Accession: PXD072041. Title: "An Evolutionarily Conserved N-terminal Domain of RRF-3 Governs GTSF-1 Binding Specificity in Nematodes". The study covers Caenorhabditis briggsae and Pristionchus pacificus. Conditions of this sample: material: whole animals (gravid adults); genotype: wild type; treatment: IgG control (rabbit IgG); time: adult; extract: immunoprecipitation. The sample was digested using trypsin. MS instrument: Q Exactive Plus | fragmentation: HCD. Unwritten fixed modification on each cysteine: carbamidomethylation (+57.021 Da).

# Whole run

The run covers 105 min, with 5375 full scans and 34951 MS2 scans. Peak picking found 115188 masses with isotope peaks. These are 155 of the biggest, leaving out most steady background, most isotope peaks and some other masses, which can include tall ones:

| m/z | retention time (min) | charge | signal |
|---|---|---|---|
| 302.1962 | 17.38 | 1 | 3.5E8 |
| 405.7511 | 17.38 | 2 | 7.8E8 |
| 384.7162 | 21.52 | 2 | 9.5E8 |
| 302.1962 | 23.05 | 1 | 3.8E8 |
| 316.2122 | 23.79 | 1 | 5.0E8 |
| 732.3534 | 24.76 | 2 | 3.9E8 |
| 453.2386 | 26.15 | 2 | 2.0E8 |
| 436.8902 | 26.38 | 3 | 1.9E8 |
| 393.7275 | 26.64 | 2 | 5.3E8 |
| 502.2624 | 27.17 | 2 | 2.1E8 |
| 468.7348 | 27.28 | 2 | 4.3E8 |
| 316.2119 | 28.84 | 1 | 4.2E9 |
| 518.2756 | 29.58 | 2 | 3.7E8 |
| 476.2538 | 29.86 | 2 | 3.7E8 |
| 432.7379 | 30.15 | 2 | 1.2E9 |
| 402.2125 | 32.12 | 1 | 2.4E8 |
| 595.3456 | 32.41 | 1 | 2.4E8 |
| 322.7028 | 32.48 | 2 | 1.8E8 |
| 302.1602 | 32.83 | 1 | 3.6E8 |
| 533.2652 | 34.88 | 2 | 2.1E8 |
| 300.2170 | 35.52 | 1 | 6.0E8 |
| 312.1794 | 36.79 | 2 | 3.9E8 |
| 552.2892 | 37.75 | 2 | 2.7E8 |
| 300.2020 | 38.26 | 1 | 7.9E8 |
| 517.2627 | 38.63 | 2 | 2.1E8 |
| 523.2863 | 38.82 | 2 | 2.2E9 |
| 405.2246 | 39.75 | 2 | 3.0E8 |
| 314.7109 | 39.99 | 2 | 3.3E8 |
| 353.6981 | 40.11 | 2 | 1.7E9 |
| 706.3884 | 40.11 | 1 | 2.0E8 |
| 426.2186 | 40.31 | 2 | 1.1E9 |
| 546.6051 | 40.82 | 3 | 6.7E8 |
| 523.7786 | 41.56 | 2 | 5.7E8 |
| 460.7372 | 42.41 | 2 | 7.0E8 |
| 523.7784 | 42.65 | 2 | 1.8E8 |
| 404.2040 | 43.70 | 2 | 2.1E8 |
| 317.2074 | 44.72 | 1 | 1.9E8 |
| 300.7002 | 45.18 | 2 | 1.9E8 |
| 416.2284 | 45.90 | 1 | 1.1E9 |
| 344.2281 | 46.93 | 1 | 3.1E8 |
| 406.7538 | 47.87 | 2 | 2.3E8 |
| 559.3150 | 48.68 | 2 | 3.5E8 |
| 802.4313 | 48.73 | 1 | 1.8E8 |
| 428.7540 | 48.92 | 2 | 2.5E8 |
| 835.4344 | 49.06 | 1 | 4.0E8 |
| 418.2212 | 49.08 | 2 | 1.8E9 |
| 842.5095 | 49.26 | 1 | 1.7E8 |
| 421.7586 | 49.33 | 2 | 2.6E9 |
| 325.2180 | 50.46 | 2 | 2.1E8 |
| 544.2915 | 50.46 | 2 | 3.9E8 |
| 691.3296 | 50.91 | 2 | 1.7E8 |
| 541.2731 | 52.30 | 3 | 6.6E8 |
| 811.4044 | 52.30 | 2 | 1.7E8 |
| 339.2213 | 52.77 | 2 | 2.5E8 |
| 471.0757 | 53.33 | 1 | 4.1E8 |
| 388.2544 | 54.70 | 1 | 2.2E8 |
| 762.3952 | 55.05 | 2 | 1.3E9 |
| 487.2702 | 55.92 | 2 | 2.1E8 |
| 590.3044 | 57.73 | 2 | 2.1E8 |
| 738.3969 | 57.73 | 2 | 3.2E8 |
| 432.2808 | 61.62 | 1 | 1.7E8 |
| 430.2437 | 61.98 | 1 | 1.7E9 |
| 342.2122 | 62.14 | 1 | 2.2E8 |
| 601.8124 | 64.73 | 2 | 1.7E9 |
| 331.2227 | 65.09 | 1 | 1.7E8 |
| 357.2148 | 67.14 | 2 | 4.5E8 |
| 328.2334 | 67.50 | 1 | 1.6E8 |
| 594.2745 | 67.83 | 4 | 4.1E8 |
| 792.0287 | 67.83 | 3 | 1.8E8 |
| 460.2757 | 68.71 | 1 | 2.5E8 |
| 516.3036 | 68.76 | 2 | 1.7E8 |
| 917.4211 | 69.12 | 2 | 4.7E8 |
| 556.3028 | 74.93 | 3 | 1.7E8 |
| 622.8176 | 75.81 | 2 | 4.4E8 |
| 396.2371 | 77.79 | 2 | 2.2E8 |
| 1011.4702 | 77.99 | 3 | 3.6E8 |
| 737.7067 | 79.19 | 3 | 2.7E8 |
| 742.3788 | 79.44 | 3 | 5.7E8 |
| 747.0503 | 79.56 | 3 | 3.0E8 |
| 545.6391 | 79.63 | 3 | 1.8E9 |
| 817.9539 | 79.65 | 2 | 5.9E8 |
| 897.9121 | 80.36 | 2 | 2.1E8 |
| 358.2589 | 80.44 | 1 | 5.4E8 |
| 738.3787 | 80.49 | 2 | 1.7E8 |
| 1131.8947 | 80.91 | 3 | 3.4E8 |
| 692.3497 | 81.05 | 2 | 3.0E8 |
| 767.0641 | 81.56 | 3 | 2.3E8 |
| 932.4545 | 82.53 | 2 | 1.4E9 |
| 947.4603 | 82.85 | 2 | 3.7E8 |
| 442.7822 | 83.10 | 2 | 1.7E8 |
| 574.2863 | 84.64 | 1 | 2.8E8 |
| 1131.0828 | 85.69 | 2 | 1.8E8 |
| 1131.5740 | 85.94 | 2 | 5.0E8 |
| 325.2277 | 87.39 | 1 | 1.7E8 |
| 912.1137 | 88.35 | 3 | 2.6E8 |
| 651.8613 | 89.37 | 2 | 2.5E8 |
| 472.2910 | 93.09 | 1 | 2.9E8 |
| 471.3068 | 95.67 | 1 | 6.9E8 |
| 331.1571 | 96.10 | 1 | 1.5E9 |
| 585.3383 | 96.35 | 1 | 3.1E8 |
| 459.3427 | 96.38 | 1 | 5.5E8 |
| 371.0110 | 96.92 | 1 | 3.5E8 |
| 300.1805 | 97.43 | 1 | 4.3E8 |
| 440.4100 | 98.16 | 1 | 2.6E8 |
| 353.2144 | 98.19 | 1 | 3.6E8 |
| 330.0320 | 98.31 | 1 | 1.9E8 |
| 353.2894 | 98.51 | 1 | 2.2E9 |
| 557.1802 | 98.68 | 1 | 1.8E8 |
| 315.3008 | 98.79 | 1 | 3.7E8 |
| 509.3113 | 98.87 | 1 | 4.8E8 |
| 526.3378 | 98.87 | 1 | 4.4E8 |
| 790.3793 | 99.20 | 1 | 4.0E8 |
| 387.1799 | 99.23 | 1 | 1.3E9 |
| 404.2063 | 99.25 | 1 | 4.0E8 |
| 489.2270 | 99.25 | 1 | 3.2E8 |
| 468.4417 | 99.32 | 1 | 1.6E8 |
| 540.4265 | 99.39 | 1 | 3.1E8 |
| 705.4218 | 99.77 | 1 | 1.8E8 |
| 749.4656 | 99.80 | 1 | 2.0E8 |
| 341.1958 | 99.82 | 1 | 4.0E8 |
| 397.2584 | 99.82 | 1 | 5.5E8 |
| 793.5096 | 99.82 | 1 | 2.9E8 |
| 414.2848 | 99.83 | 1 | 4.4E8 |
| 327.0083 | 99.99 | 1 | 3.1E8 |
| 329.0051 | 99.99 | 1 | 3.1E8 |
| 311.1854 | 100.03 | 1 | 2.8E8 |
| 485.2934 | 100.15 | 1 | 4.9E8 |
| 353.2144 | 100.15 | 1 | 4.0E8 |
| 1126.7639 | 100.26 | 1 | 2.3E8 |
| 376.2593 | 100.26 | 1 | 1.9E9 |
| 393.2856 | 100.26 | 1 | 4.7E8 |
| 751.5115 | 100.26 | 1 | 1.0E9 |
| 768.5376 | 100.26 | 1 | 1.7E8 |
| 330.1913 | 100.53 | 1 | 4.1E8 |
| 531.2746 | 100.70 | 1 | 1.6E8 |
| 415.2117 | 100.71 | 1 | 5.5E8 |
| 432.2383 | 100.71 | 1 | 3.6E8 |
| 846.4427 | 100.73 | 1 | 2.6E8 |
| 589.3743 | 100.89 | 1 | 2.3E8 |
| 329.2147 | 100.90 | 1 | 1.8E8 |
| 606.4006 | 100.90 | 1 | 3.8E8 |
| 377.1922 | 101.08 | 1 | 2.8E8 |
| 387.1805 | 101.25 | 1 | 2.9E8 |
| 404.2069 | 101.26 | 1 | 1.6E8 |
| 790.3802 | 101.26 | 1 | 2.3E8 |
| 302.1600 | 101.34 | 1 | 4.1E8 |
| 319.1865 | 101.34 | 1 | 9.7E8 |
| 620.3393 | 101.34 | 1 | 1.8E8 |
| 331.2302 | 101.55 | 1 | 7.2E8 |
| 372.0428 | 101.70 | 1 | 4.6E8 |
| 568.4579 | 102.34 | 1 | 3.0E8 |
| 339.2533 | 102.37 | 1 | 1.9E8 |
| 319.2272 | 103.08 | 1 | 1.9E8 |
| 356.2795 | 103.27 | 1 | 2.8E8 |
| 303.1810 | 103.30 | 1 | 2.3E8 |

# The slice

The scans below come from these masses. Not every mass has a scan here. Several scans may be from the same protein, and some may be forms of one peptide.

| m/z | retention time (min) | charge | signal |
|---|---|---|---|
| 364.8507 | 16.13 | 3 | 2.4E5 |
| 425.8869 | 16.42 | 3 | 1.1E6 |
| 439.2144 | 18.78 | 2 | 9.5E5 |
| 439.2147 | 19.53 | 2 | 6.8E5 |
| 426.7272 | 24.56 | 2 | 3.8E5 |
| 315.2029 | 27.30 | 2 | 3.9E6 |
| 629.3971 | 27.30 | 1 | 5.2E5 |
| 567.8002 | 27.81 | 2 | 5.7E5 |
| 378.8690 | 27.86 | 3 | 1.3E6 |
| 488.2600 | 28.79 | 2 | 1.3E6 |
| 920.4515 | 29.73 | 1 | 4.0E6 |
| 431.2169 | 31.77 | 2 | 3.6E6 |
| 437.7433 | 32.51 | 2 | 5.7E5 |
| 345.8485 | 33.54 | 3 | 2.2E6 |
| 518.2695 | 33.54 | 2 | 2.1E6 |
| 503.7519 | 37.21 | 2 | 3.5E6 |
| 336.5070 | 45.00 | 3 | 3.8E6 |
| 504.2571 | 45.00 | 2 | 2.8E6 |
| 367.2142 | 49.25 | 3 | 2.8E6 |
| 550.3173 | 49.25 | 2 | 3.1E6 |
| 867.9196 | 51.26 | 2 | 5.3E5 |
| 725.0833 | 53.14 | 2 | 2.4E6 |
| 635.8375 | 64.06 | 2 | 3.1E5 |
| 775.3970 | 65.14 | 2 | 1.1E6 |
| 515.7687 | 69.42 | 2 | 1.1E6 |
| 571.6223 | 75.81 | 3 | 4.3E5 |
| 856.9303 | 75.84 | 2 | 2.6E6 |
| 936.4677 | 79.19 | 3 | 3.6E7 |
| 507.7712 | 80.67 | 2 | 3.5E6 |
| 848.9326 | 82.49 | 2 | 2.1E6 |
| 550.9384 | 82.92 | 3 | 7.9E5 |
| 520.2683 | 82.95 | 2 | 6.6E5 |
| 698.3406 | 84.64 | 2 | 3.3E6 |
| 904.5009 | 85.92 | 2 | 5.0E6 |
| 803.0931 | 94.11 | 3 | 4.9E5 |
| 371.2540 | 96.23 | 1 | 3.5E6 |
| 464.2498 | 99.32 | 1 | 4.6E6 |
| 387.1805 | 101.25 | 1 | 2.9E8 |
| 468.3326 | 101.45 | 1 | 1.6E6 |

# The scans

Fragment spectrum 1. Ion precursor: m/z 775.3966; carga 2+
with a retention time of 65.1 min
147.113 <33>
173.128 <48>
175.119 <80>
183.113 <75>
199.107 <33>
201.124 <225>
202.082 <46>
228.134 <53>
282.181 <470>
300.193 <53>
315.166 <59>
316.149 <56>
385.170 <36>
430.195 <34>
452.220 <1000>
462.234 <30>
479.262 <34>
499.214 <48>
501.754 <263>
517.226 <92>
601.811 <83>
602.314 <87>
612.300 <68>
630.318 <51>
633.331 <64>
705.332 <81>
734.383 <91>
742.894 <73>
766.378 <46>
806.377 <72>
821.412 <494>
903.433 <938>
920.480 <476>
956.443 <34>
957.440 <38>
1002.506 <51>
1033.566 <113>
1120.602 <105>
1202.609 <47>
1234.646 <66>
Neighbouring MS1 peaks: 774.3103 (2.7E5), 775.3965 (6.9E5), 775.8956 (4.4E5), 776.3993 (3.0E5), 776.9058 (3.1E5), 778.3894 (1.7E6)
ID: SDINSLVSTSNSVAR
Match probability: 85%
Lower-ranked matches: SIDNSLVSTSNSVAR (prob. 10%)
Peak annotations, assuming the first: 175.119: y1, 633.331: y6, 734.383: y7, 821.412: y8, 920.480: y9, 1033.566: y10, 1120.602: y11, 1234.646: y12, 316.149: b3, 430.195: b4, 517.226: b5, 630.318: b6, 499.214: b5-H2O, 612.300: b6-H2O, 602.314: a6, 766.378: precursor-H2O++, 282.181: int. SLV-H2O, 300.193: int. SLV, 315.166: int. INS

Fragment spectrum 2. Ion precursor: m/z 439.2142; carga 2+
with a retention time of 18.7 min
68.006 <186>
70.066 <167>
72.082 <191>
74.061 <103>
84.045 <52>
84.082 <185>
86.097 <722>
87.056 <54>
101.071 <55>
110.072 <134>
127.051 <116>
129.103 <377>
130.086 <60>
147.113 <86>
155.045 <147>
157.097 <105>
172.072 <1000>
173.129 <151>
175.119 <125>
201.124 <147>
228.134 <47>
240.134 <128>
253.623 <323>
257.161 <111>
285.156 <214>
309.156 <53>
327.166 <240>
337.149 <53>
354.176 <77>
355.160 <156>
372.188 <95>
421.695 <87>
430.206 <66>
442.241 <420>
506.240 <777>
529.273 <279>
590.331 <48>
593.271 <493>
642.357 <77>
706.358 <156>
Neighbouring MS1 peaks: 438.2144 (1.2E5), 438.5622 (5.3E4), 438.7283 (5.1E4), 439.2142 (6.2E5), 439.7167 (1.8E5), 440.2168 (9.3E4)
ID: GNLSPSM[Oxidation]R
Match probability: 98%
Lower-ranked matches: -
Peak annotations: 175.119: y1, 506.240: y4, 253.623: y4++, 593.271: y5, 706.358: y6, 172.072: b2, 285.156: b3, 372.188: b4, 442.241: y4-CH4SO, 529.273: y5-CH4SO, 642.357: y6-CH4SO, 155.045: b2-NH3, 354.176: b4-H2O, 355.160: b4-NH3, 257.161: a3, 430.206: precursor-H2O++, 173.129: int. LS-CO, 201.124: int. LS, 228.134: int. NL, 70.066: imm(P), 86.097: imm(L/I), 87.056: imm(N)

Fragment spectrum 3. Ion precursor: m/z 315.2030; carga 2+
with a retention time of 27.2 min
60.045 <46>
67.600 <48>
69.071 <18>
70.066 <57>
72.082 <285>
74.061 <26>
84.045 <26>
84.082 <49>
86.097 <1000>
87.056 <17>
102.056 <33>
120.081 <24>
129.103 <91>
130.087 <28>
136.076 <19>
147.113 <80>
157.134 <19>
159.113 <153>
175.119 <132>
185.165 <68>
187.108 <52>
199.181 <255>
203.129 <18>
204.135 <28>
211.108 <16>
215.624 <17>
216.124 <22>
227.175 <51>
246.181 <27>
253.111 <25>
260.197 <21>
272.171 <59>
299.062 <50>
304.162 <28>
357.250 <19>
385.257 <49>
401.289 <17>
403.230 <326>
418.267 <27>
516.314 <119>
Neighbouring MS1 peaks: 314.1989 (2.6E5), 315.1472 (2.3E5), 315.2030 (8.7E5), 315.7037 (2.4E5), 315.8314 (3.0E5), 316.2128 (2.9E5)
ID: LLAAGGK
Match probability: 85%
Lower-ranked matches: -
Peak annotations: 147.113: y1, 204.135: y2, 403.230: y5, 516.314: y6, 227.175: b2, 129.103: y1-H2O, 130.087: y1-NH3, 187.108: y2-NH3, 199.181: a2, 84.082: imm(K-NH3), 86.097: imm(L/I)

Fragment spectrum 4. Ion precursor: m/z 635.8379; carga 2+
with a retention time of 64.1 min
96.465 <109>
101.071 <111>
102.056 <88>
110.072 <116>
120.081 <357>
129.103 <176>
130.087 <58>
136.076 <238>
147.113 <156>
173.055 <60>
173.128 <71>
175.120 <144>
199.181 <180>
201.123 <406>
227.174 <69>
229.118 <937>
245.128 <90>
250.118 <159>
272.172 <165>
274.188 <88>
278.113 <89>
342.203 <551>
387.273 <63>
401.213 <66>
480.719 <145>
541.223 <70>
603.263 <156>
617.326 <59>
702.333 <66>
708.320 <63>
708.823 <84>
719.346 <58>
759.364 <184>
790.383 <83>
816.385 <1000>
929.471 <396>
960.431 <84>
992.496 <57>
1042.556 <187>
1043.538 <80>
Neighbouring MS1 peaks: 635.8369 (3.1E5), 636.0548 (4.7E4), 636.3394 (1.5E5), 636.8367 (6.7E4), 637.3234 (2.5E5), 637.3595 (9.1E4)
ID: VELIGGVSDEPR
Match probability: 99%
Lower-ranked matches: -
Peak annotations: 175.120: y1, 272.172: y2, 401.213: y3, 759.364: y7, 816.385: y8, 929.471: y9, 1042.556: y10, 229.118: b2, 342.203: b3, 201.123: a2, 199.181: int. LI-CO, 227.174: int. LI, 102.056: imm(E)

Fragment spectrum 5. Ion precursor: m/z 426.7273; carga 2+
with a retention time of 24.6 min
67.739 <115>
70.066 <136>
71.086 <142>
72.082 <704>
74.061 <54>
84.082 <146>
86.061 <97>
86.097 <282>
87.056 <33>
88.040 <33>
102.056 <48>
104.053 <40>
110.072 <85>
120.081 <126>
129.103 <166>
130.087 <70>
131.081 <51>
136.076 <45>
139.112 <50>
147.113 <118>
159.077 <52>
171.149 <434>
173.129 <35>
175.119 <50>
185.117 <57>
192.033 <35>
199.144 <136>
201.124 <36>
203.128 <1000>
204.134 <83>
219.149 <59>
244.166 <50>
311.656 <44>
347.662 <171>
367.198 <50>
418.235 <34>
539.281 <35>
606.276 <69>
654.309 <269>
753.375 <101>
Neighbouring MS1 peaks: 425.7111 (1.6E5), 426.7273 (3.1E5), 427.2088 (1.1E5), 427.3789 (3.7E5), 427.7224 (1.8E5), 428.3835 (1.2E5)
ID: VVDTAYGK
Match probability: 99%
Lower-ranked matches: -
Peak annotations: 147.113: y1, 204.134: y2, 367.198: y3, 539.281: y5, 654.309: y6, 753.375: y7, 199.144: b2, 129.103: y1-H2O, 130.087: y1-NH3, 171.149: a2, 72.082: imm(V), 74.061: imm(T), 84.082: imm(K-NH3), 88.040: imm(D), 136.076: imm(Y)

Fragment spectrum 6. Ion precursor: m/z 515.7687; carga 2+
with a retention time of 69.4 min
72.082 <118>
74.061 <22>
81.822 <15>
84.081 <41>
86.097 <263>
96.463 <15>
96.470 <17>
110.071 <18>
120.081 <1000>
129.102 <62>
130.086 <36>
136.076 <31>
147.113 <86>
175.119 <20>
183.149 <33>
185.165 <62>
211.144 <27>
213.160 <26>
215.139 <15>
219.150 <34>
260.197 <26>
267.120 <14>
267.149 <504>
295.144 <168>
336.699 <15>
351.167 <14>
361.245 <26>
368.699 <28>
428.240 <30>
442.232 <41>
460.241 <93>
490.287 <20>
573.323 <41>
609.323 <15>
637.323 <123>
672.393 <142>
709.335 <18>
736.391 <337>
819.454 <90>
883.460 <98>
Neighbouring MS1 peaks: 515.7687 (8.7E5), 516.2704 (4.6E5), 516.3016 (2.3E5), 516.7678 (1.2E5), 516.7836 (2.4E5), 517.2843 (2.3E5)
ID: FFVM[Oxidation]ETLK
Match probability: 99%
Lower-ranked matches: -
Peak annotations: 147.113: y1, 260.197: y2, 361.245: y3, 490.287: y4, 637.323: y5, 736.391: y6, 368.699: y6++, 883.460: y7, 442.232: y7++, 295.144: b2, 129.102: y1-H2O, 130.086: y1-NH3, 573.323: y5-CH4SO, 672.393: y6-CH4SO, 336.699: y6-CH4SO++, 267.149: a2, 215.139: int. TL, 72.082: imm(V), 74.061: imm(T), 84.081: imm(K-NH3), 86.097: imm(L/I), 120.081: imm(F)

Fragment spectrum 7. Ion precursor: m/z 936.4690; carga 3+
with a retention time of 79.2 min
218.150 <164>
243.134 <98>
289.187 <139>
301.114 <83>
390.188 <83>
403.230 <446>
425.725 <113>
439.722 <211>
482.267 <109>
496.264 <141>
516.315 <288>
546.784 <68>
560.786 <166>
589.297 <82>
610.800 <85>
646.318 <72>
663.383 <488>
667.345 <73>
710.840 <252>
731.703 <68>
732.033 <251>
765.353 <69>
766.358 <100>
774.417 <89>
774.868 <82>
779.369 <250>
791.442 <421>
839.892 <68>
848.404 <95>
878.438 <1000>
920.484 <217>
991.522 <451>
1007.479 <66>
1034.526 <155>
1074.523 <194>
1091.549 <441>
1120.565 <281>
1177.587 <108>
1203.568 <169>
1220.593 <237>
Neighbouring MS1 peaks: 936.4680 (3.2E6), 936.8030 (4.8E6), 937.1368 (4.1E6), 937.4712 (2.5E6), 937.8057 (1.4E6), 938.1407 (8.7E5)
ID: none found

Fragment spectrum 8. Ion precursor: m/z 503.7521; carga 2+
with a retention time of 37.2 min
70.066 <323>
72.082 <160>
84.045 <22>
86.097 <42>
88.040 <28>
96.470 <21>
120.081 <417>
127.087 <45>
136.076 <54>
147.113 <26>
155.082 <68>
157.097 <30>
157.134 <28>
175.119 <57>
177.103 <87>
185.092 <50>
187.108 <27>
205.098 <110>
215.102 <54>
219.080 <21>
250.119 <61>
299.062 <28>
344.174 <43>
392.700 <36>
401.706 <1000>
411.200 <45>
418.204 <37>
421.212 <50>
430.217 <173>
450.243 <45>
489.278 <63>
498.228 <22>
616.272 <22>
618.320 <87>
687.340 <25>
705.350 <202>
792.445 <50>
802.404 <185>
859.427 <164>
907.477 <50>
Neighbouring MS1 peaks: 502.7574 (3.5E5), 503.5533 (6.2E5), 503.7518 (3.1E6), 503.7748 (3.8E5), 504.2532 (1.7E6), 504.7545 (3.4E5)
ID: FGPSENTVR
Match probability: 99%
Lower-ranked matches: -
Peak annotations: 175.119: y1, 489.278: y4, 618.320: y5, 705.350: y6, 802.404: y7, 401.706: y7++, 859.427: y8, 430.217: y8++, 205.098: b2, 687.340: y6-H2O, 344.174: y6-H2O++, 392.700: y7-H2O++, 421.212: y8-H2O++, 177.103: a2, 127.087: int. GP-CO, 155.082: int. GP, 157.097: int. PS-CO, 185.092: int. PS, 70.066: imm(P), 72.082: imm(V), 84.045: imm(E-H2O), 120.081: imm(F)

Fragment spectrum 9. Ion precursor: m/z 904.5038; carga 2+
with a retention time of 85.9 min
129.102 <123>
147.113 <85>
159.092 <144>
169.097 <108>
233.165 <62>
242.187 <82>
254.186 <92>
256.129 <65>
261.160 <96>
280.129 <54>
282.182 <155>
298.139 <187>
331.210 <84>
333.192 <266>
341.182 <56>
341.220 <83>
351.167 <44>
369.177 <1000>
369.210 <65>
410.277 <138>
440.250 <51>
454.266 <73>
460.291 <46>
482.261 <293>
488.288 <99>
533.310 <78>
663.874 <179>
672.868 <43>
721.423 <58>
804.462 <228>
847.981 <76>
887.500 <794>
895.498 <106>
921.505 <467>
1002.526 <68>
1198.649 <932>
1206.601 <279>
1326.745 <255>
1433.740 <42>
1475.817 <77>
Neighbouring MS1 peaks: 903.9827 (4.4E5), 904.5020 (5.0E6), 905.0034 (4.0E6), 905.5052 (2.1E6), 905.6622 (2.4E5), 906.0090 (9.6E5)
ID: [Acetyl]-ASPAIKPVDPGSLSLWK
Match probability: 99%
Lower-ranked matches: -
Peak annotations: 147.113: y1, 333.192: y2, 533.310: y4, 887.500: y8, 1002.526: y9, 1198.649: y11, 1326.745: y12, 663.874: y12++, 804.462: y15++, 847.981: y16++, 298.139: b3, 369.177: b4, 482.261: b5, 921.505: b9, 1475.817: b15, 129.102: y1-H2O, 280.129: b3-H2O, 351.167: b4-H2O, 672.868: b14-H2O++, 341.182: a4, 454.266: a5, 895.498: precursor-H2O++, 169.097: int. PA, 242.187: int. IK, 256.129: int. SPA, 282.182: int. PAI, 410.277: int. PAIK, 440.250: int. KPVD, 159.092: imm(W)

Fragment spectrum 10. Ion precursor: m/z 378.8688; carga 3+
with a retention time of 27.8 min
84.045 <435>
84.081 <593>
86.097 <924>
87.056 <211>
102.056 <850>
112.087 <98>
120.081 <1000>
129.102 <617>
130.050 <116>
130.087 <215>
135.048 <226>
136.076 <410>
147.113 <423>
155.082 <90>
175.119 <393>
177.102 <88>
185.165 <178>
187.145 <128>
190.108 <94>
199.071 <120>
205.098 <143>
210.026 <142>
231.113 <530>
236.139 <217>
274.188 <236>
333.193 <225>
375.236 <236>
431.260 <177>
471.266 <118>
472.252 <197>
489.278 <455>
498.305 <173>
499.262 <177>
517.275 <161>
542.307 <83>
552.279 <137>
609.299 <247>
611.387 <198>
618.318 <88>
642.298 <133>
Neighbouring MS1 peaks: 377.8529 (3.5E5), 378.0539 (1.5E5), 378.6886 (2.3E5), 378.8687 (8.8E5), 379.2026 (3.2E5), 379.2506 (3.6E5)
Compared with scan 8, the neutral mass is about 128.09 Da heavier. The peaks in common include that scan's y1, y4 and y5. Moved by the same mass: that scan's b2 to 333.193 (b3 here).
ID: KFGPSENTVR
Match probability: 99%
Lower-ranked matches: -
Peak annotations: 175.119: y1, 274.188: y2, 375.236: y3, 489.278: y4, 618.318: y5, 333.193: b3, 517.275: b5, 471.266: y4-H2O, 472.252: y4-NH3, 236.139: y4-H2O++, 499.262: b5-H2O, 84.045: imm(E-H2O), 84.081: imm(K-NH3), 87.056: imm(N), 102.056: imm(E), 112.087: imm(R-NH3), 120.081: imm(F)

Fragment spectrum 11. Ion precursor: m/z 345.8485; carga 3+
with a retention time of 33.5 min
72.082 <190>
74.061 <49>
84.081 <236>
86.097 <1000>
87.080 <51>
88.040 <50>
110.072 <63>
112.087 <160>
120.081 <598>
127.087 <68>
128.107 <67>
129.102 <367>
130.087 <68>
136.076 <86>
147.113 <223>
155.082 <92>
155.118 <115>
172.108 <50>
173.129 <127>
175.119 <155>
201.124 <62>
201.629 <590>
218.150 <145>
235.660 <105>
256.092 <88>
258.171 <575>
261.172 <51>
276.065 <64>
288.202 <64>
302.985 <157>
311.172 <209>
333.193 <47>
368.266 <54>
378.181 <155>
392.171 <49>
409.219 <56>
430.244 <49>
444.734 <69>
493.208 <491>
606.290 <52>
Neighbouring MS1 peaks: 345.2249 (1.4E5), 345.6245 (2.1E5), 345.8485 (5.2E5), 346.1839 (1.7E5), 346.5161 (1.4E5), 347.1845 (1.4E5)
ID: FKGPIDCAK
Match probability: 99%
Lower-ranked matches: -
Peak annotations: 147.113: y1, 74.061: y1++, 218.150: y2, 378.181: y3, 493.208: y4, 606.290: y5, 444.734: y8++, 333.193: b3, 430.244: b4, 129.102: y1-H2O, 130.087: y1-NH3, 201.124: y2-NH3, 127.087: int. GP-CO, 155.082: int. GP, 276.065: int. DC, 84.081: imm(K-NH3), 86.097: imm(L/I), 88.040: imm(D), 120.081: imm(F)

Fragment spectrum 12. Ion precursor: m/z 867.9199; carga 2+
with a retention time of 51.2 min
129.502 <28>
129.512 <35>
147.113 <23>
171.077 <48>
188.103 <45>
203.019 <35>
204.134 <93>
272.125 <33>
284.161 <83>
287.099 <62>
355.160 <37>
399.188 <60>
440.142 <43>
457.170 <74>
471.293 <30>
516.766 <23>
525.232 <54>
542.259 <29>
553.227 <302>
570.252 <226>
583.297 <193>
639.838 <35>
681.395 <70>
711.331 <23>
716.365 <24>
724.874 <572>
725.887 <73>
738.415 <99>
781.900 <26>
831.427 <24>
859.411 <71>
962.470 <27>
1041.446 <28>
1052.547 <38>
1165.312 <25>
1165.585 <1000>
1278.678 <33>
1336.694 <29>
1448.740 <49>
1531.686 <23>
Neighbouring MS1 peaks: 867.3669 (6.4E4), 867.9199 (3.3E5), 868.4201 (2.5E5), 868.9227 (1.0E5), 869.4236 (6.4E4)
ID: DGNP[Oxidation]GLP[Oxidation]GEQGPP[Oxidation]GPIGK
Match probability: 70%
Lower-ranked matches: -
Peak annotations: 147.113: y1, 204.134: y2, 471.293: y5, 681.395: y7, 738.415: y8, 1052.547: y11, 1165.585: y12, 583.297: y12++, 1278.678: y13, 639.838: y13++, 1448.740: y15, 724.874: y15++, 781.900: y16++, 287.099: b3, 457.170: b5, 570.252: b6, 716.365: y15-NH3++, 440.142: b5-NH3, 553.227: b6-NH3, 542.259: a6, 859.411: precursor-NH3++, 171.077: int. P[Oxidation]G, 284.161: int. P[Oxidation]GL

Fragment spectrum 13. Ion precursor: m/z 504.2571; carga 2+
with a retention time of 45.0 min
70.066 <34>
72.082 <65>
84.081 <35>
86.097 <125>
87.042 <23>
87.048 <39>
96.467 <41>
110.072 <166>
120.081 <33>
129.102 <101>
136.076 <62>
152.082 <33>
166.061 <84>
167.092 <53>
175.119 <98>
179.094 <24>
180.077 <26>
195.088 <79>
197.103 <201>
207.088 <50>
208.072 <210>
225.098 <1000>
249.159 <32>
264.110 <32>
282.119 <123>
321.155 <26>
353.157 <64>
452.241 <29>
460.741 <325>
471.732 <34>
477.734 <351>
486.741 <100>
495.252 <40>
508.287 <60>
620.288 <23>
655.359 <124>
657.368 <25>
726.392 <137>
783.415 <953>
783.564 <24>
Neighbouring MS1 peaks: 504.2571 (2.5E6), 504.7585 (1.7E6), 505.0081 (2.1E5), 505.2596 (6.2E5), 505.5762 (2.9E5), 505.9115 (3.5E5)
ID: SHGAFGLYR
Match probability: 99%
Lower-ranked matches: -
Peak annotations: 175.119: y1, 508.287: y4, 655.359: y5, 726.392: y6, 783.415: y7, 460.741: y8++, 225.098: b2, 282.119: b3, 353.157: b4, 321.155: y2-NH3, 207.088: b2-H2O, 264.110: b3-H2O, 197.103: a2, 495.252: precursor-H2O++, 167.092: int. HG-CO, 195.088: int. HG, 86.097: imm(L/I), 110.072: imm(H), 120.081: imm(F), 136.076: imm(Y)

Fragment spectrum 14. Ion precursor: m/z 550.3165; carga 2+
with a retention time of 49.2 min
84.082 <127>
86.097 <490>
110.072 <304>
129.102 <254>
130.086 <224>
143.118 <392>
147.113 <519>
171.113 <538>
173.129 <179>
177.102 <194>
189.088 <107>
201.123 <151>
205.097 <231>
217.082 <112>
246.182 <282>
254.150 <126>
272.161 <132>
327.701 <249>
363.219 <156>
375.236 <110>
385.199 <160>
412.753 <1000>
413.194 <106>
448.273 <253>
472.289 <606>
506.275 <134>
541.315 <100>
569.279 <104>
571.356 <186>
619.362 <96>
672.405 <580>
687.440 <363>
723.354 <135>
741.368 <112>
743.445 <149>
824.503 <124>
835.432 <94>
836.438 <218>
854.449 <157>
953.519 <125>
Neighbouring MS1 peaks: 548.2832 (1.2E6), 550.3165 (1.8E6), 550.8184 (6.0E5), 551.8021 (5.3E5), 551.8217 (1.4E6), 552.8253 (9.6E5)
ID: GFAHGVATIVK
Match probability: 99%
Lower-ranked matches: -
Peak annotations: 147.113: y1, 246.182: y2, 687.440: y7, 824.503: y8, 412.753: y8++, 448.273: y9++, 205.097: b2, 413.194: b4, 569.279: b6, 741.368: b8, 854.449: b9, 953.519: b10, 129.102: y1-H2O, 130.086: y1-NH3, 723.354: b8-H2O, 836.438: b9-H2O, 177.102: a2, 385.199: a4, 541.315: precursor-H2O++, 143.118: int. VA-CO, 171.113: int. VA, 254.150: int. VAT-H2O, 272.161: int. VAT, 84.082: imm(K-NH3), 86.097: imm(L/I), 110.072: imm(H)

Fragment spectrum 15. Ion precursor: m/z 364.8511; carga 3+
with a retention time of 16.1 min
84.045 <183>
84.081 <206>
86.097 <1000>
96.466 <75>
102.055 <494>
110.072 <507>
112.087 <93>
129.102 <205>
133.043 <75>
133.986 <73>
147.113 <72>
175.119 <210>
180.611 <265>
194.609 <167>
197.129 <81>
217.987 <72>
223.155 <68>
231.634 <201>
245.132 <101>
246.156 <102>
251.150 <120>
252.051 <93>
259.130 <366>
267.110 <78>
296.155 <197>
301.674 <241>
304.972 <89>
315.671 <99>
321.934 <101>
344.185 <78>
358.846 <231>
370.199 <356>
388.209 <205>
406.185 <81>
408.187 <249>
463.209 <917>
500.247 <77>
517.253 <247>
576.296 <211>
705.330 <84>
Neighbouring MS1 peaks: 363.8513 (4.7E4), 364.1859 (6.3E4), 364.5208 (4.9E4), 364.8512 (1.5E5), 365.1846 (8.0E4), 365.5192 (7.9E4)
ID: HIHEIGCAR
Match probability: 99%
Lower-ranked matches: -
Peak annotations: 175.119: y1, 246.156: y2, 406.185: y3, 463.209: y4, 576.296: y5, 705.330: y6, 251.150: b2, 388.209: b3, 194.609: b3++, 517.253: b4, 259.130: b4++, 315.671: b5++, 344.185: b6++, 370.199: b3-H2O, 223.155: a2, 358.846: precursor-H2O+++, 267.110: int. HE, 84.045: imm(E-H2O), 86.097: imm(L/I), 102.055: imm(E), 110.072: imm(H), 112.087: imm(R-NH3), 133.043: imm(C(cam))

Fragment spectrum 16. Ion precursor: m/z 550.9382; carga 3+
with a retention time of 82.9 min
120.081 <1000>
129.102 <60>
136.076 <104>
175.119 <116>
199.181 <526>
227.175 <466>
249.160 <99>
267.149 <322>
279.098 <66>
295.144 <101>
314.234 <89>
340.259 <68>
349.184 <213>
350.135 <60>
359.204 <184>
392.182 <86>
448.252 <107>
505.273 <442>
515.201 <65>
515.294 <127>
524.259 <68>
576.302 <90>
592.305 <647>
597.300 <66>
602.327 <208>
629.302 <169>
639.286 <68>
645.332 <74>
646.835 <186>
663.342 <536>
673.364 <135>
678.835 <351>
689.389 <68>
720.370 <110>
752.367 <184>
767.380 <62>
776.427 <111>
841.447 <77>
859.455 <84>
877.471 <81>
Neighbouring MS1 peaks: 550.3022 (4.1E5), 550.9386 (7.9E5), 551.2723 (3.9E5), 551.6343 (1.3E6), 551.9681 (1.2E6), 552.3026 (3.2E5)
Against scan 6, the neutral mass is about 620.27 Da heavier. Shared peaks include that scan's b2. Shifted by that mass, divided by the ion's charge: that scan's y1 to 767.380 (y5 here), y6++ to 678.835 (y10++ here), y7++ to 752.367 (y11++ here).
ID: FFVM[Oxidation]ETLKDWYR
Match probability: 99%
Lower-ranked matches: -
Peak annotations: 175.119: y1, 524.259: y3, 639.286: y4, 767.380: y5, 629.302: y9++, 678.835: y10++, 752.367: y11++, 295.144: b2, 597.300: y9-CH4SO++, 646.835: y10-CH4SO++, 720.370: y11-CH4SO++, 267.149: a2, 120.081: imm(F), 136.076: imm(Y)

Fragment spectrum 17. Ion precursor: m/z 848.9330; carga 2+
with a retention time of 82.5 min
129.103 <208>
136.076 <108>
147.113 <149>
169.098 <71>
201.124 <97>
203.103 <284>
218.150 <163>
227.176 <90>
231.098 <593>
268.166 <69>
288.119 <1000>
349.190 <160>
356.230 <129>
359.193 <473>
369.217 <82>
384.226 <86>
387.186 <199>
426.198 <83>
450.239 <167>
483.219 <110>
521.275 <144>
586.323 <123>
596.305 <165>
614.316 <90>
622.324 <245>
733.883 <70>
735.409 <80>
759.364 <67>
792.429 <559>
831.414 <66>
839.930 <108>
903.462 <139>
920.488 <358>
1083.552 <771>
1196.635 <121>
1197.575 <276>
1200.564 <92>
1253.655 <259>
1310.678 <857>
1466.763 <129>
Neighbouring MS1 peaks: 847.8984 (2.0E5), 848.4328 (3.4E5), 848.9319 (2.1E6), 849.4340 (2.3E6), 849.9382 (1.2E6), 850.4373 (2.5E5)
ID: TEGVGGLYQGLTATMAK
Match probability: 99%
Lower-ranked matches: -
Peak annotations: 147.113: y1, 218.150: y2, 349.190: y3, 450.239: y4, 521.275: y5, 622.324: y6, 735.409: y7, 792.429: y8, 920.488: y9, 1083.552: y10, 1196.635: y11, 1253.655: y12, 1310.678: y13, 1466.763: y15, 733.883: y15++, 231.098: b2, 288.119: b3, 387.186: b4, 614.316: b7, 129.103: y1-H2O, 201.124: y2-NH3, 903.462: y9-NH3, 426.198: b5-H2O, 483.219: b6-H2O, 596.305: b7-H2O, 759.364: b8-H2O, 203.103: a2, 359.193: a4, 586.323: a7, 839.930: precursor-H2O++, 136.076: imm(Y)

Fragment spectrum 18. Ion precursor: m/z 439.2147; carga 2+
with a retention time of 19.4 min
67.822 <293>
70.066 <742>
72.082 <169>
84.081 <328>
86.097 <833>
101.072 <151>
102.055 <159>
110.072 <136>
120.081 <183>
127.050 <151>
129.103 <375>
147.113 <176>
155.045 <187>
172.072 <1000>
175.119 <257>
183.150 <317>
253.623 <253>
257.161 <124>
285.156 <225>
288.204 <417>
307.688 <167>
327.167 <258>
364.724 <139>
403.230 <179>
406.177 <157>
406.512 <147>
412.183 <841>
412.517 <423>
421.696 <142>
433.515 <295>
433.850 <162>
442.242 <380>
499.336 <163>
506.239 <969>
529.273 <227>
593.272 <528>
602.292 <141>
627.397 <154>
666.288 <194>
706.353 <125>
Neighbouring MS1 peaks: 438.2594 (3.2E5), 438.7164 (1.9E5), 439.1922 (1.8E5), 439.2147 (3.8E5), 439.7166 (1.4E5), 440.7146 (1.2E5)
The same precursor as scan 2. Recurring here: that scan's b2, b3, y1, y4, y4++, y5 and y6.
ID: GNLSPSM[Oxidation]R
Match probability: 95%
Lower-ranked matches: -
Peak annotations: 175.119: y1, 506.239: y4, 253.623: y4++, 593.272: y5, 706.353: y6, 172.072: b2, 285.156: b3, 442.242: y4-CH4SO, 529.273: y5-CH4SO, 155.045: b2-NH3, 257.161: a3, 70.066: imm(P), 86.097: imm(L/I)

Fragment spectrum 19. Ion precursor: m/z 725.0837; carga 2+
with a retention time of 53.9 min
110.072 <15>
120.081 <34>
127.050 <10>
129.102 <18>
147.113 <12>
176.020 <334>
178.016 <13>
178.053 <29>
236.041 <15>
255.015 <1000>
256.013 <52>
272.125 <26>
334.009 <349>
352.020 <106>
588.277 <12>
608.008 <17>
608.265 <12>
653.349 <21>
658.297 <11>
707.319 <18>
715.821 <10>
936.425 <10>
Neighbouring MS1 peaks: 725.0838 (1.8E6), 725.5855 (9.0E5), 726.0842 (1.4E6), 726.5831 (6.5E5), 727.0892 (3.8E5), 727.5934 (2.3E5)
ID: unassigned

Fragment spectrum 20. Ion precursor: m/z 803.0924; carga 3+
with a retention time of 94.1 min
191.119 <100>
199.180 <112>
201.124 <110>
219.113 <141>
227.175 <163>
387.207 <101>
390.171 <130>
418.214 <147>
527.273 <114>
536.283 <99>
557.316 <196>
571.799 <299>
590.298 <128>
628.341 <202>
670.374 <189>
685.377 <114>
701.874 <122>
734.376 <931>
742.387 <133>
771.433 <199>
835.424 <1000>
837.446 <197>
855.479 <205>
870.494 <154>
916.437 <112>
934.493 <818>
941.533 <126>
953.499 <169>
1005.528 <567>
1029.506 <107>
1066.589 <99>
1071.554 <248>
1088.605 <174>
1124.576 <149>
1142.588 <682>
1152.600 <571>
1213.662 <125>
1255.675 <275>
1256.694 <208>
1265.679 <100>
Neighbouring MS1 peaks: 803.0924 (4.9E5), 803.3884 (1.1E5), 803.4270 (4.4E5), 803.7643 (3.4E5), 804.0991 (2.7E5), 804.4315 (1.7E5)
ID: LLCGLGAGLSEAIFAVTPM[Oxidation]ETIK
Match probability: 99%
Lower-ranked matches: -
Peak annotations: 734.376: y6, 835.424: y7, 418.214: y7++, 934.493: y8, 1005.528: y9, 1152.600: y10, 1265.679: y11, 227.175: b2, 387.207: b3, 557.316: b5, 685.377: b7, 742.387: b8, 855.479: b9, 1071.554: b11, 1142.588: b12, 1255.675: b13, 670.374: y6-CH4SO, 870.494: y8-CH4SO, 941.533: y9-CH4SO, 1088.605: y10-CH4SO, 1124.576: b12-H2O, 199.180: a2, 191.119: int. FA-CO, 201.124: int. LS, 219.113: int. FA

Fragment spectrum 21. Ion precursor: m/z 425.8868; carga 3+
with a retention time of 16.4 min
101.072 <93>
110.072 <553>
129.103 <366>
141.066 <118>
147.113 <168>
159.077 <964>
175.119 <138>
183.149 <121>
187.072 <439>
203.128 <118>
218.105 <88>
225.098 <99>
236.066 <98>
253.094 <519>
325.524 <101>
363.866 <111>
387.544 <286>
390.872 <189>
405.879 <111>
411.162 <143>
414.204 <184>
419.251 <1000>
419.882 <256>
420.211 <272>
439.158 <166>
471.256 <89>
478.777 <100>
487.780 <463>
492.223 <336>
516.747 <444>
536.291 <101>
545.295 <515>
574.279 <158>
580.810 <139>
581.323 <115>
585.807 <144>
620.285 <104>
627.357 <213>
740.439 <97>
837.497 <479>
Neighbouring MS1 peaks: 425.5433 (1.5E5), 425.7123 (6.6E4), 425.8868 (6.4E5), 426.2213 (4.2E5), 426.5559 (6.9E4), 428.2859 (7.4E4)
ID: DADHPIGRP[Oxidation]GPK
Match probability: 70%
Lower-ranked matches: -
Peak annotations: 147.113: y1, 627.357: y6, 740.439: y7, 837.497: y8, 419.251: y8++, 487.780: y9++, 325.524: y9+++, 545.295: y10++, 363.866: y10+++, 580.810: y11++, 387.544: y11+++, 187.072: b2, 439.158: b4, 516.747: b10++, 129.103: y1-H2O, 536.291: y10-H2O++, 159.077: a2, 411.162: a4, 419.882: precursor-H2O+++, 420.211: precursor-NH3+++, 225.098: int. DH-CO, 253.094: int. DH, 110.072: imm(H)

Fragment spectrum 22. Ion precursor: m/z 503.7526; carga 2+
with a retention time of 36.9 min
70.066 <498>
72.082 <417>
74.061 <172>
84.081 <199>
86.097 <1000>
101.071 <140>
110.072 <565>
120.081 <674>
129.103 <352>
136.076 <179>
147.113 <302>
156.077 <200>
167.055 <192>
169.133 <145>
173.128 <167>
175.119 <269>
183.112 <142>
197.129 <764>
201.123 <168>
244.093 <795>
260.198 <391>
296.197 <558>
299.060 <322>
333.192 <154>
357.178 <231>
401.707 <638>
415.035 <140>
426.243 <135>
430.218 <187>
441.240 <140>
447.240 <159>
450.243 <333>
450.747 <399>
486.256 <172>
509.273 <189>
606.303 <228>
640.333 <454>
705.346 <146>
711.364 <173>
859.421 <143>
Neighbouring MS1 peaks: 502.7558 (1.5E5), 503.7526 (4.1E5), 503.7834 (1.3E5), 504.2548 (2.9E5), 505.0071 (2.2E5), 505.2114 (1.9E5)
The same precursor as scan 8 and at about the same time. The peaks in common include scan 8's y1, y6, y7++, y8 and y8++.
ID: FGPSENTVR
Match probability: 95%
Lower-ranked matches: -
Peak annotations: 175.119: y1, 705.346: y6, 401.707: y7++, 859.421: y8, 430.218: y8++, 70.066: imm(P), 72.082: imm(V), 74.061: imm(T), 120.081: imm(F)

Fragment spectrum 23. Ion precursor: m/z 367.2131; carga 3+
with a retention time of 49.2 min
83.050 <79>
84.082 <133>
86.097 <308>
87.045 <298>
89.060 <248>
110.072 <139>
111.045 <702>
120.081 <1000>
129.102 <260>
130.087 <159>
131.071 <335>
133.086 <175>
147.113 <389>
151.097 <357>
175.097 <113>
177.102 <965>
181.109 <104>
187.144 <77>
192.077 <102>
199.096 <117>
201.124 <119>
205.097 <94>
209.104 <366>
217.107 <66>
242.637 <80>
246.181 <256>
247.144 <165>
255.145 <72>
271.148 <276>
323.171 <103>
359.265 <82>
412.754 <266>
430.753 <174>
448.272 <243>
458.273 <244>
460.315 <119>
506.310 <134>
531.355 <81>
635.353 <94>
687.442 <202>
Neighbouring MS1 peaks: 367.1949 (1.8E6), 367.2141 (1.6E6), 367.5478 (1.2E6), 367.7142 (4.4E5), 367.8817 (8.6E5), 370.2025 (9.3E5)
Same neutral mass as scan 14, in a different charge state and at about the same time. Recurring here: that scan's b2, y1, y2, y7, y8++ and y9++.
ID: GFAHGVATIVK
Match probability: 99%
Lower-ranked matches: -
Peak annotations: 147.113: y1, 246.181: y2, 359.265: y3, 460.315: y4, 531.355: y5, 687.442: y7, 412.754: y8++, 448.272: y9++, 205.097: b2, 129.102: y1-H2O, 130.087: y1-NH3, 177.102: a2, 181.109: int. AH-CO, 209.104: int. AH, 84.082: imm(K-NH3), 86.097: imm(L/I), 110.072: imm(H), 120.081: imm(F)

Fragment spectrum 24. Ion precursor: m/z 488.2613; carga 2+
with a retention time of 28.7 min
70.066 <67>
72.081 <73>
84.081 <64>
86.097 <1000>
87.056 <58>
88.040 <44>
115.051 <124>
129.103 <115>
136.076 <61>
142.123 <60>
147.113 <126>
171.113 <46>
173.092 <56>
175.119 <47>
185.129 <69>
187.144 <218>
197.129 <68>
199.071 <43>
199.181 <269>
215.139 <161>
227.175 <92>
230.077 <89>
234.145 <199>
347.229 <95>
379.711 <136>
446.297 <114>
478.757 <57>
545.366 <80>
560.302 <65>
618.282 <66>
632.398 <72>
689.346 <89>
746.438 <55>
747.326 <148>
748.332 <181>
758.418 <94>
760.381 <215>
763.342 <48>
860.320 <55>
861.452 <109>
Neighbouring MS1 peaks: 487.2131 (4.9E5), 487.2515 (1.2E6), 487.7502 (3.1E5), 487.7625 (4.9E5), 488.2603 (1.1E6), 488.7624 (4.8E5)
ID: GGDNSVVISK
Match probability: 99%
Lower-ranked matches: -
Peak annotations: 147.113: y1, 234.145: y2, 347.229: y3, 446.297: y4, 545.366: y5, 632.398: y6, 746.438: y7, 115.051: b2, 230.077: b3, 129.103: y1-H2O, 87.056: a2, 72.081: imm(V), 84.081: imm(K-NH3), 86.097: imm(L/I), 88.040: imm(D)

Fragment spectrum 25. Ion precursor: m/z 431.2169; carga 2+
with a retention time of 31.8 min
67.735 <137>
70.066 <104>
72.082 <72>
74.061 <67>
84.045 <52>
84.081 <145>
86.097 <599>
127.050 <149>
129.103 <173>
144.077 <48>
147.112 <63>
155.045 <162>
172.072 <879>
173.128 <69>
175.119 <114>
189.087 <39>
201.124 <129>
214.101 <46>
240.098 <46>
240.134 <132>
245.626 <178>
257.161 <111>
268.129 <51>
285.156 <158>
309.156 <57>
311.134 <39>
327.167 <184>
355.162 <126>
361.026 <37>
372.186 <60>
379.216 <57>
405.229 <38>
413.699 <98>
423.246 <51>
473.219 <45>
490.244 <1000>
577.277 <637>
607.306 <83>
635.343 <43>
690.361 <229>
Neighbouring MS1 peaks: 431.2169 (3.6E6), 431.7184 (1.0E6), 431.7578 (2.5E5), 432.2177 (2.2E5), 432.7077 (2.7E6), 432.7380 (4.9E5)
Relative to scan 2, this peptide measures about 15.99 Da lighter. The peaks in common include that scan's b2, b3, b4 and y1. Shifted by that mass, divided by the ion's charge: scan 2's y4 to 490.244, y4++ to 245.626, y5 to 577.277, y6 to 690.361.
ID: GNLSPSMR
Match probability: 95%
Lower-ranked matches: -
Peak annotations: 175.119: y1, 490.244: y4, 245.626: y4++, 577.277: y5, 690.361: y6, 172.072: b2, 285.156: b3, 372.186: b4, 473.219: y4-NH3, 155.045: b2-NH3, 268.129: b3-NH3, 355.162: b4-NH3, 144.077: a2, 257.161: a3, 173.128: int. LS-CO, 201.124: int. LS, 70.066: imm(P), 86.097: imm(L/I)

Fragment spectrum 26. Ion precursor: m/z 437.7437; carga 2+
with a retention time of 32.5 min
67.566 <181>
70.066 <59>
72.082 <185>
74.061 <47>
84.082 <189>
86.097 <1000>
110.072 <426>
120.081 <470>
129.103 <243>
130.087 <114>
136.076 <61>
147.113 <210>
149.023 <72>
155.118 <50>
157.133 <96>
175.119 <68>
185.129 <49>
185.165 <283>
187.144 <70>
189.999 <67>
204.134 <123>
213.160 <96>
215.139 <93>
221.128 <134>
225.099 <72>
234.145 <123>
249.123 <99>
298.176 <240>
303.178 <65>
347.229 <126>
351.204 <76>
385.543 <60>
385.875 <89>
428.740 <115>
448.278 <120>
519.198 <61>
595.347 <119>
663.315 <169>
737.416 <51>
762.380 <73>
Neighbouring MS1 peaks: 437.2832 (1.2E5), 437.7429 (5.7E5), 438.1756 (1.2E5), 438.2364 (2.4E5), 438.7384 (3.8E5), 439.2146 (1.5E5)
ID: HSVTVFGK
Match probability: 99%
Lower-ranked matches: -
Peak annotations: 147.113: y1, 204.134: y2, 351.204: y3, 737.416: y7, 225.099: b2, 129.103: y1-H2O, 130.087: y1-NH3, 428.740: precursor-H2O++, 72.082: imm(V), 74.061: imm(T), 84.082: imm(K-NH3), 110.072: imm(H), 120.081: imm(F)

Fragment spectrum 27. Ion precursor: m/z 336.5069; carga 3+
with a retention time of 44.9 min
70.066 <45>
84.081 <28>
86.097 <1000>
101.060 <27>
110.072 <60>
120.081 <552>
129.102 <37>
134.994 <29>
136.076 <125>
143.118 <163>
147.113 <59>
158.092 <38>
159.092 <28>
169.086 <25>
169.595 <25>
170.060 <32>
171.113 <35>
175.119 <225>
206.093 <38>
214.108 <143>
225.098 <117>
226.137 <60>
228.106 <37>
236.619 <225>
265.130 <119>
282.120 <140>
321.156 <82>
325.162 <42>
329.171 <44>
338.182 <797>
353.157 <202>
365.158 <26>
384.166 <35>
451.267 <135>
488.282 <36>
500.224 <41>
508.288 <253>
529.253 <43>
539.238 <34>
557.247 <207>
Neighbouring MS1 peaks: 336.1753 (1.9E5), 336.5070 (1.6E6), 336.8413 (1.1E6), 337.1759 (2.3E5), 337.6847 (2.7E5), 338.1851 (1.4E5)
Same neutral mass as scan 13, in a different charge state and at about the same time. Recurring here: that scan's b2, b3, b4, y1 and y4.
ID: SHGAFGLYR
Match probability: 99%
Lower-ranked matches: -
Peak annotations: 175.119: y1, 338.182: y2, 169.595: y2++, 451.267: y3, 226.137: y3++, 508.288: y4, 225.098: b2, 282.120: b3, 353.157: b4, 500.224: b5, 557.247: b6, 158.092: y1-NH3, 321.156: y2-NH3, 539.238: b6-H2O, 325.162: a4, 529.253: a6, 143.118: int. GL-CO, 171.113: int. GL, 86.097: imm(L/I), 110.072: imm(H), 120.081: imm(F), 136.076: imm(Y)

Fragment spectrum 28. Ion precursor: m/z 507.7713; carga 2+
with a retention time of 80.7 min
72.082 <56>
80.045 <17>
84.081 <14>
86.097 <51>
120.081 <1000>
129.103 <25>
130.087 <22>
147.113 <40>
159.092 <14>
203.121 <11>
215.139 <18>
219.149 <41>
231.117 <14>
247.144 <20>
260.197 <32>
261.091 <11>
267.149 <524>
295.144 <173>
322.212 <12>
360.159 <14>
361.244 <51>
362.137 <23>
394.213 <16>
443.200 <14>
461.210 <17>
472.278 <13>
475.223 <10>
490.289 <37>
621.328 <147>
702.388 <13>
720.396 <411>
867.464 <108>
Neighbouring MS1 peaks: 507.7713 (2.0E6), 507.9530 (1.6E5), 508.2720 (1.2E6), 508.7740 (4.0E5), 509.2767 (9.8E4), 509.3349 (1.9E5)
Against scan 6, the neutral mass is about 15.99 Da lighter. The peaks in common include that scan's b2, y1, y2, y3 and y4. Shifted by that mass: scan 6's y5 to 621.328, y6 to 720.396, y7 to 867.464.
ID: FFVMETLK
Match probability: 99%
Lower-ranked matches: -
Peak annotations: 147.113: y1, 260.197: y2, 361.244: y3, 490.289: y4, 621.328: y5, 720.396: y6, 867.464: y7, 295.144: b2, 394.213: b3, 129.103: y1-H2O, 130.087: y1-NH3, 472.278: y4-H2O, 702.388: y6-H2O, 267.149: a2, 203.121: int. VM-CO, 215.139: int. TL, 219.149: int. FV-CO, 231.117: int. VM, 247.144: int. FV, 261.091: int. ME, 360.159: int. VME, 362.137: int. MET, 461.210: int. VMET, 475.223: int. METL, 72.082: imm(V), 84.081: imm(K-NH3), 86.097: imm(L/I), 120.081: imm(F)

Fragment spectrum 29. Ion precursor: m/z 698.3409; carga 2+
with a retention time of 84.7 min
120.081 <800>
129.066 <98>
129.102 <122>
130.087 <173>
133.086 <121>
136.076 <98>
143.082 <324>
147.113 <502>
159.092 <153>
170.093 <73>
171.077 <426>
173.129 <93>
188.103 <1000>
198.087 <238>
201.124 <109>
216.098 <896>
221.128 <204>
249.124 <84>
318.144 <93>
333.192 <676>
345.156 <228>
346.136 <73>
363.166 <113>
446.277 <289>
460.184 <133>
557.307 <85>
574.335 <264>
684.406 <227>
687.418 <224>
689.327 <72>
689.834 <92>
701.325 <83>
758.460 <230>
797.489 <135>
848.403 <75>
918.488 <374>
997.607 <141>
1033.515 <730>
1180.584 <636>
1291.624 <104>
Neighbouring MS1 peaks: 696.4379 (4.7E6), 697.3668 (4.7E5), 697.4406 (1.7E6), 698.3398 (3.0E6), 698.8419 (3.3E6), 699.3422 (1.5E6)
ID: NTFDCALQIWK
Match probability: 99%
Lower-ranked matches: -
Peak annotations: 147.113: y1, 333.192: y2, 446.277: y3, 574.335: y4, 687.418: y5, 758.460: y6, 918.488: y7, 1033.515: y8, 1180.584: y9, 216.098: b2, 363.166: b3, 129.102: y1-H2O, 130.087: y1-NH3, 557.307: y4-NH3, 198.087: b2-H2O, 345.156: b3-H2O, 460.184: b4-H2O, 188.103: a2, 689.834: precursor-NH3++, 221.128: int. TF-CO, 249.124: int. TF, 120.081: imm(F), 159.092: imm(W)

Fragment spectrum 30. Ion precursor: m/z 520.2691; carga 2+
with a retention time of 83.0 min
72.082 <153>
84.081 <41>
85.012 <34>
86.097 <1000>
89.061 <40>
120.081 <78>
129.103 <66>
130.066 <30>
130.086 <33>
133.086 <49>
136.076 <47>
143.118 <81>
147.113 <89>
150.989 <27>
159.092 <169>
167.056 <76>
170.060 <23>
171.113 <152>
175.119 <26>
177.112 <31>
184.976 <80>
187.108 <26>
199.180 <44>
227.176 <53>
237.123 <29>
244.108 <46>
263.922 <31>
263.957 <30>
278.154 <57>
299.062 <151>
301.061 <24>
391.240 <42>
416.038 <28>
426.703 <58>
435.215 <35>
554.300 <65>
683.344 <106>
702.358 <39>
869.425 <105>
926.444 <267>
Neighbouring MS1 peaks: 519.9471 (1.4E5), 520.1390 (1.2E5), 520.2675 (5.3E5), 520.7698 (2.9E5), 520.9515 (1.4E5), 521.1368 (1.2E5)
ID: not identified

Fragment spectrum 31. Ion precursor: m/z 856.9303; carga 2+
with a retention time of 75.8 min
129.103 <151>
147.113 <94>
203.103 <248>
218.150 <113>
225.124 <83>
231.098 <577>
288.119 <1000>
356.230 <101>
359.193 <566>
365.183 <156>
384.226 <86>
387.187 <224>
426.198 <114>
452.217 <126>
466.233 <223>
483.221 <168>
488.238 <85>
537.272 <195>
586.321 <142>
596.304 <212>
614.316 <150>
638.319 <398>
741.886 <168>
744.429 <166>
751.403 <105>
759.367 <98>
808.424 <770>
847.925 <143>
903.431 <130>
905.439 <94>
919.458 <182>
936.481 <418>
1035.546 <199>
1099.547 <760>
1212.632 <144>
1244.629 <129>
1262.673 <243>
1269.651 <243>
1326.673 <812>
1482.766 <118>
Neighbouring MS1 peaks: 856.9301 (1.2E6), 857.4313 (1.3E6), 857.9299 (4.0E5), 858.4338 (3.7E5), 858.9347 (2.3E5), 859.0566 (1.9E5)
Relative to scan 17, this peptide measures about 15.99 Da heavier. Shared peaks include that scan's b2, b3, b4, b7, y1 and y2. Shifted by that mass: that scan's y3 to 365.183, y4 to 466.233, y5 to 537.272, y6 to 638.319, y7 to 751.403.
ID: TEGVGGLYQGLTATM[Oxidation]AK
Match probability: 99%
Lower-ranked matches: -
Peak annotations: 147.113: y1, 218.150: y2, 365.183: y3, 466.233: y4, 537.272: y5, 638.319: y6, 751.403: y7, 808.424: y8, 936.481: y9, 1099.547: y10, 1212.632: y11, 1269.651: y12, 1326.673: y13, 1482.766: y15, 741.886: y15++, 231.098: b2, 288.119: b3, 387.187: b4, 614.316: b7, 905.439: b9, 129.103: y1-H2O, 744.429: y8-CH4SO, 919.458: y9-NH3, 1035.546: y10-CH4SO, 1262.673: y13-CH4SO, 426.198: b5-H2O, 483.221: b6-H2O, 596.304: b7-H2O, 759.367: b8-H2O, 203.103: a2, 359.193: a4, 586.321: a7, 847.925: precursor-H2O++

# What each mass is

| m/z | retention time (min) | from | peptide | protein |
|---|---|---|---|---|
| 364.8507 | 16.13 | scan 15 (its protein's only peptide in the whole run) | HIHEIGCAR | alpha-1,2-Mannosidase (A0A2A6B4N9) (rests on one peptide) |
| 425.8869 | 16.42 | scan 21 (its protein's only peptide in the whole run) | DADHPIGRP[Oxidation]GPK (uncertain) | Sqt-1 (A0A454Y5K7), if the peptide is right (rests on one peptide) |
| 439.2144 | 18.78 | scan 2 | GNLSPSM[Oxidation]R | Citrate transport protein (A0A454XVN8) |
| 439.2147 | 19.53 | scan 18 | GNLSPSM[Oxidation]R | Citrate transport protein (A0A454XVN8) |
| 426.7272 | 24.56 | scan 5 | VVDTAYGK | Carboxylic ester hydrolase (A0A8R1V5B6) |
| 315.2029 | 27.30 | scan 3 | LLAAGGK | lem-2 |
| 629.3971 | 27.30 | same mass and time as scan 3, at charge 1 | LLAAGGK | lem-2 |
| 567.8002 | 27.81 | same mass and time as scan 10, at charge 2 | KFGPSENTVR | Citrate transport protein (A0A454XVN8) |
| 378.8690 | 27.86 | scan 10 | KFGPSENTVR | Citrate transport protein (A0A454XVN8) |
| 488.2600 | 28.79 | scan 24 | GGDNSVVISK | Citrate transport protein (A0A454XVN8) |
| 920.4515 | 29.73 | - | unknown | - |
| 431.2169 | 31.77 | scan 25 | GNLSPSMR | Citrate transport protein (A0A454XVN8) |
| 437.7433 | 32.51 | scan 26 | HSVTVFGK | Mtss-1 (A0A2A6BAD1) |
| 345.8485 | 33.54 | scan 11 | FKGPIDCAK | Citrate transport protein (A0A454XVN8) |
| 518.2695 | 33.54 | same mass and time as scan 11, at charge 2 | FKGPIDCAK | Citrate transport protein (A0A454XVN8) |
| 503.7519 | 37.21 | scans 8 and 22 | FGPSENTVR | Citrate transport protein (A0A454XVN8) |
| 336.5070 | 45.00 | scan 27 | SHGAFGLYR | Citrate transport protein (A0A454XVN8) |
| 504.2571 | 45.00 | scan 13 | SHGAFGLYR | Citrate transport protein (A0A454XVN8) |
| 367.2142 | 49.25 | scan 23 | GFAHGVATIVK | Citrate transport protein (A0A454XVN8) |
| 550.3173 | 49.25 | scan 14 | GFAHGVATIVK | Citrate transport protein (A0A454XVN8) |
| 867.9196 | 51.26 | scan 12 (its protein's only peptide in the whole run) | DGNP[Oxidation]GLP[Oxidation]GEQGPP[Oxidation]GPIGK (uncertain) | Sqt-1 (A0A454Y5K7), if the peptide is right (rests on one peptide) |
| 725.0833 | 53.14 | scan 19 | unknown | - |
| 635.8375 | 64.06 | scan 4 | VELIGGVSDEPR | Mtss-1 (A0A2A6BAD1) |
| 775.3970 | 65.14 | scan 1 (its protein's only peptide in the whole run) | SDINSLVSTSNSVAR | Uncharacterized protein (A0A2A6CX53) (rests on one peptide) |
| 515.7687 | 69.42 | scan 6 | FFVM[Oxidation]ETLK | Citrate transport protein (A0A454XVN8) |
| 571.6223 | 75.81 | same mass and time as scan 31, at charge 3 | TEGVGGLYQGLTATM[Oxidation]AK | Citrate transport protein (A0A454XVN8) |
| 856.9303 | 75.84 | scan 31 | TEGVGGLYQGLTATM[Oxidation]AK | Citrate transport protein (A0A454XVN8) |
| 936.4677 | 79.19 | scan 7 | unknown | - |
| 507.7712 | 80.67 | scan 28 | FFVMETLK | Citrate transport protein (A0A454XVN8) |
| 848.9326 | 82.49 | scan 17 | TEGVGGLYQGLTATMAK | Citrate transport protein (A0A454XVN8) |
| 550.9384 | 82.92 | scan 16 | FFVM[Oxidation]ETLKDWYR | Citrate transport protein (A0A454XVN8) |
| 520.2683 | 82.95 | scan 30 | unknown | - |
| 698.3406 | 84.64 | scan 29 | NTFDCALQIWK | Citrate transport protein (A0A454XVN8) |
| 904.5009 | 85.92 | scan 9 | [Acetyl]-ASPAIKPVDPGSLSLWK | Citrate transport protein (A0A454XVN8) |
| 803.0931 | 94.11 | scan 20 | LLCGLGAGLSEAIFAVTPM[Oxidation]ETIK | Citrate transport protein (A0A454XVN8) |
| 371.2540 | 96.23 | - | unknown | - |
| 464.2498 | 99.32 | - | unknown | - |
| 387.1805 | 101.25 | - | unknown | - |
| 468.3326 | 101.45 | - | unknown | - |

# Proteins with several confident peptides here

- Scans 2, 6, 8, 9, 10, 11, 13, 14, 16, 17, 18, 20, 22, 23, 24, 25, 27, 28, 29 and 31: 13 peptides of Citrate transport protein (WBGene00114954, A0A454XVN8, Pristionchus pacificus). These scans cover residues 2-28, 65-73, 78-86, 118-148, 164-191, 200-221 and 259-269 of its 314 residues.
- Scans 4 and 26: 2 peptides of Mtss-1 (WBGene00272213, A0A2A6BAD1, Pristionchus pacificus). These scans cover residues 60-71 and 106-113 of its 167 residues.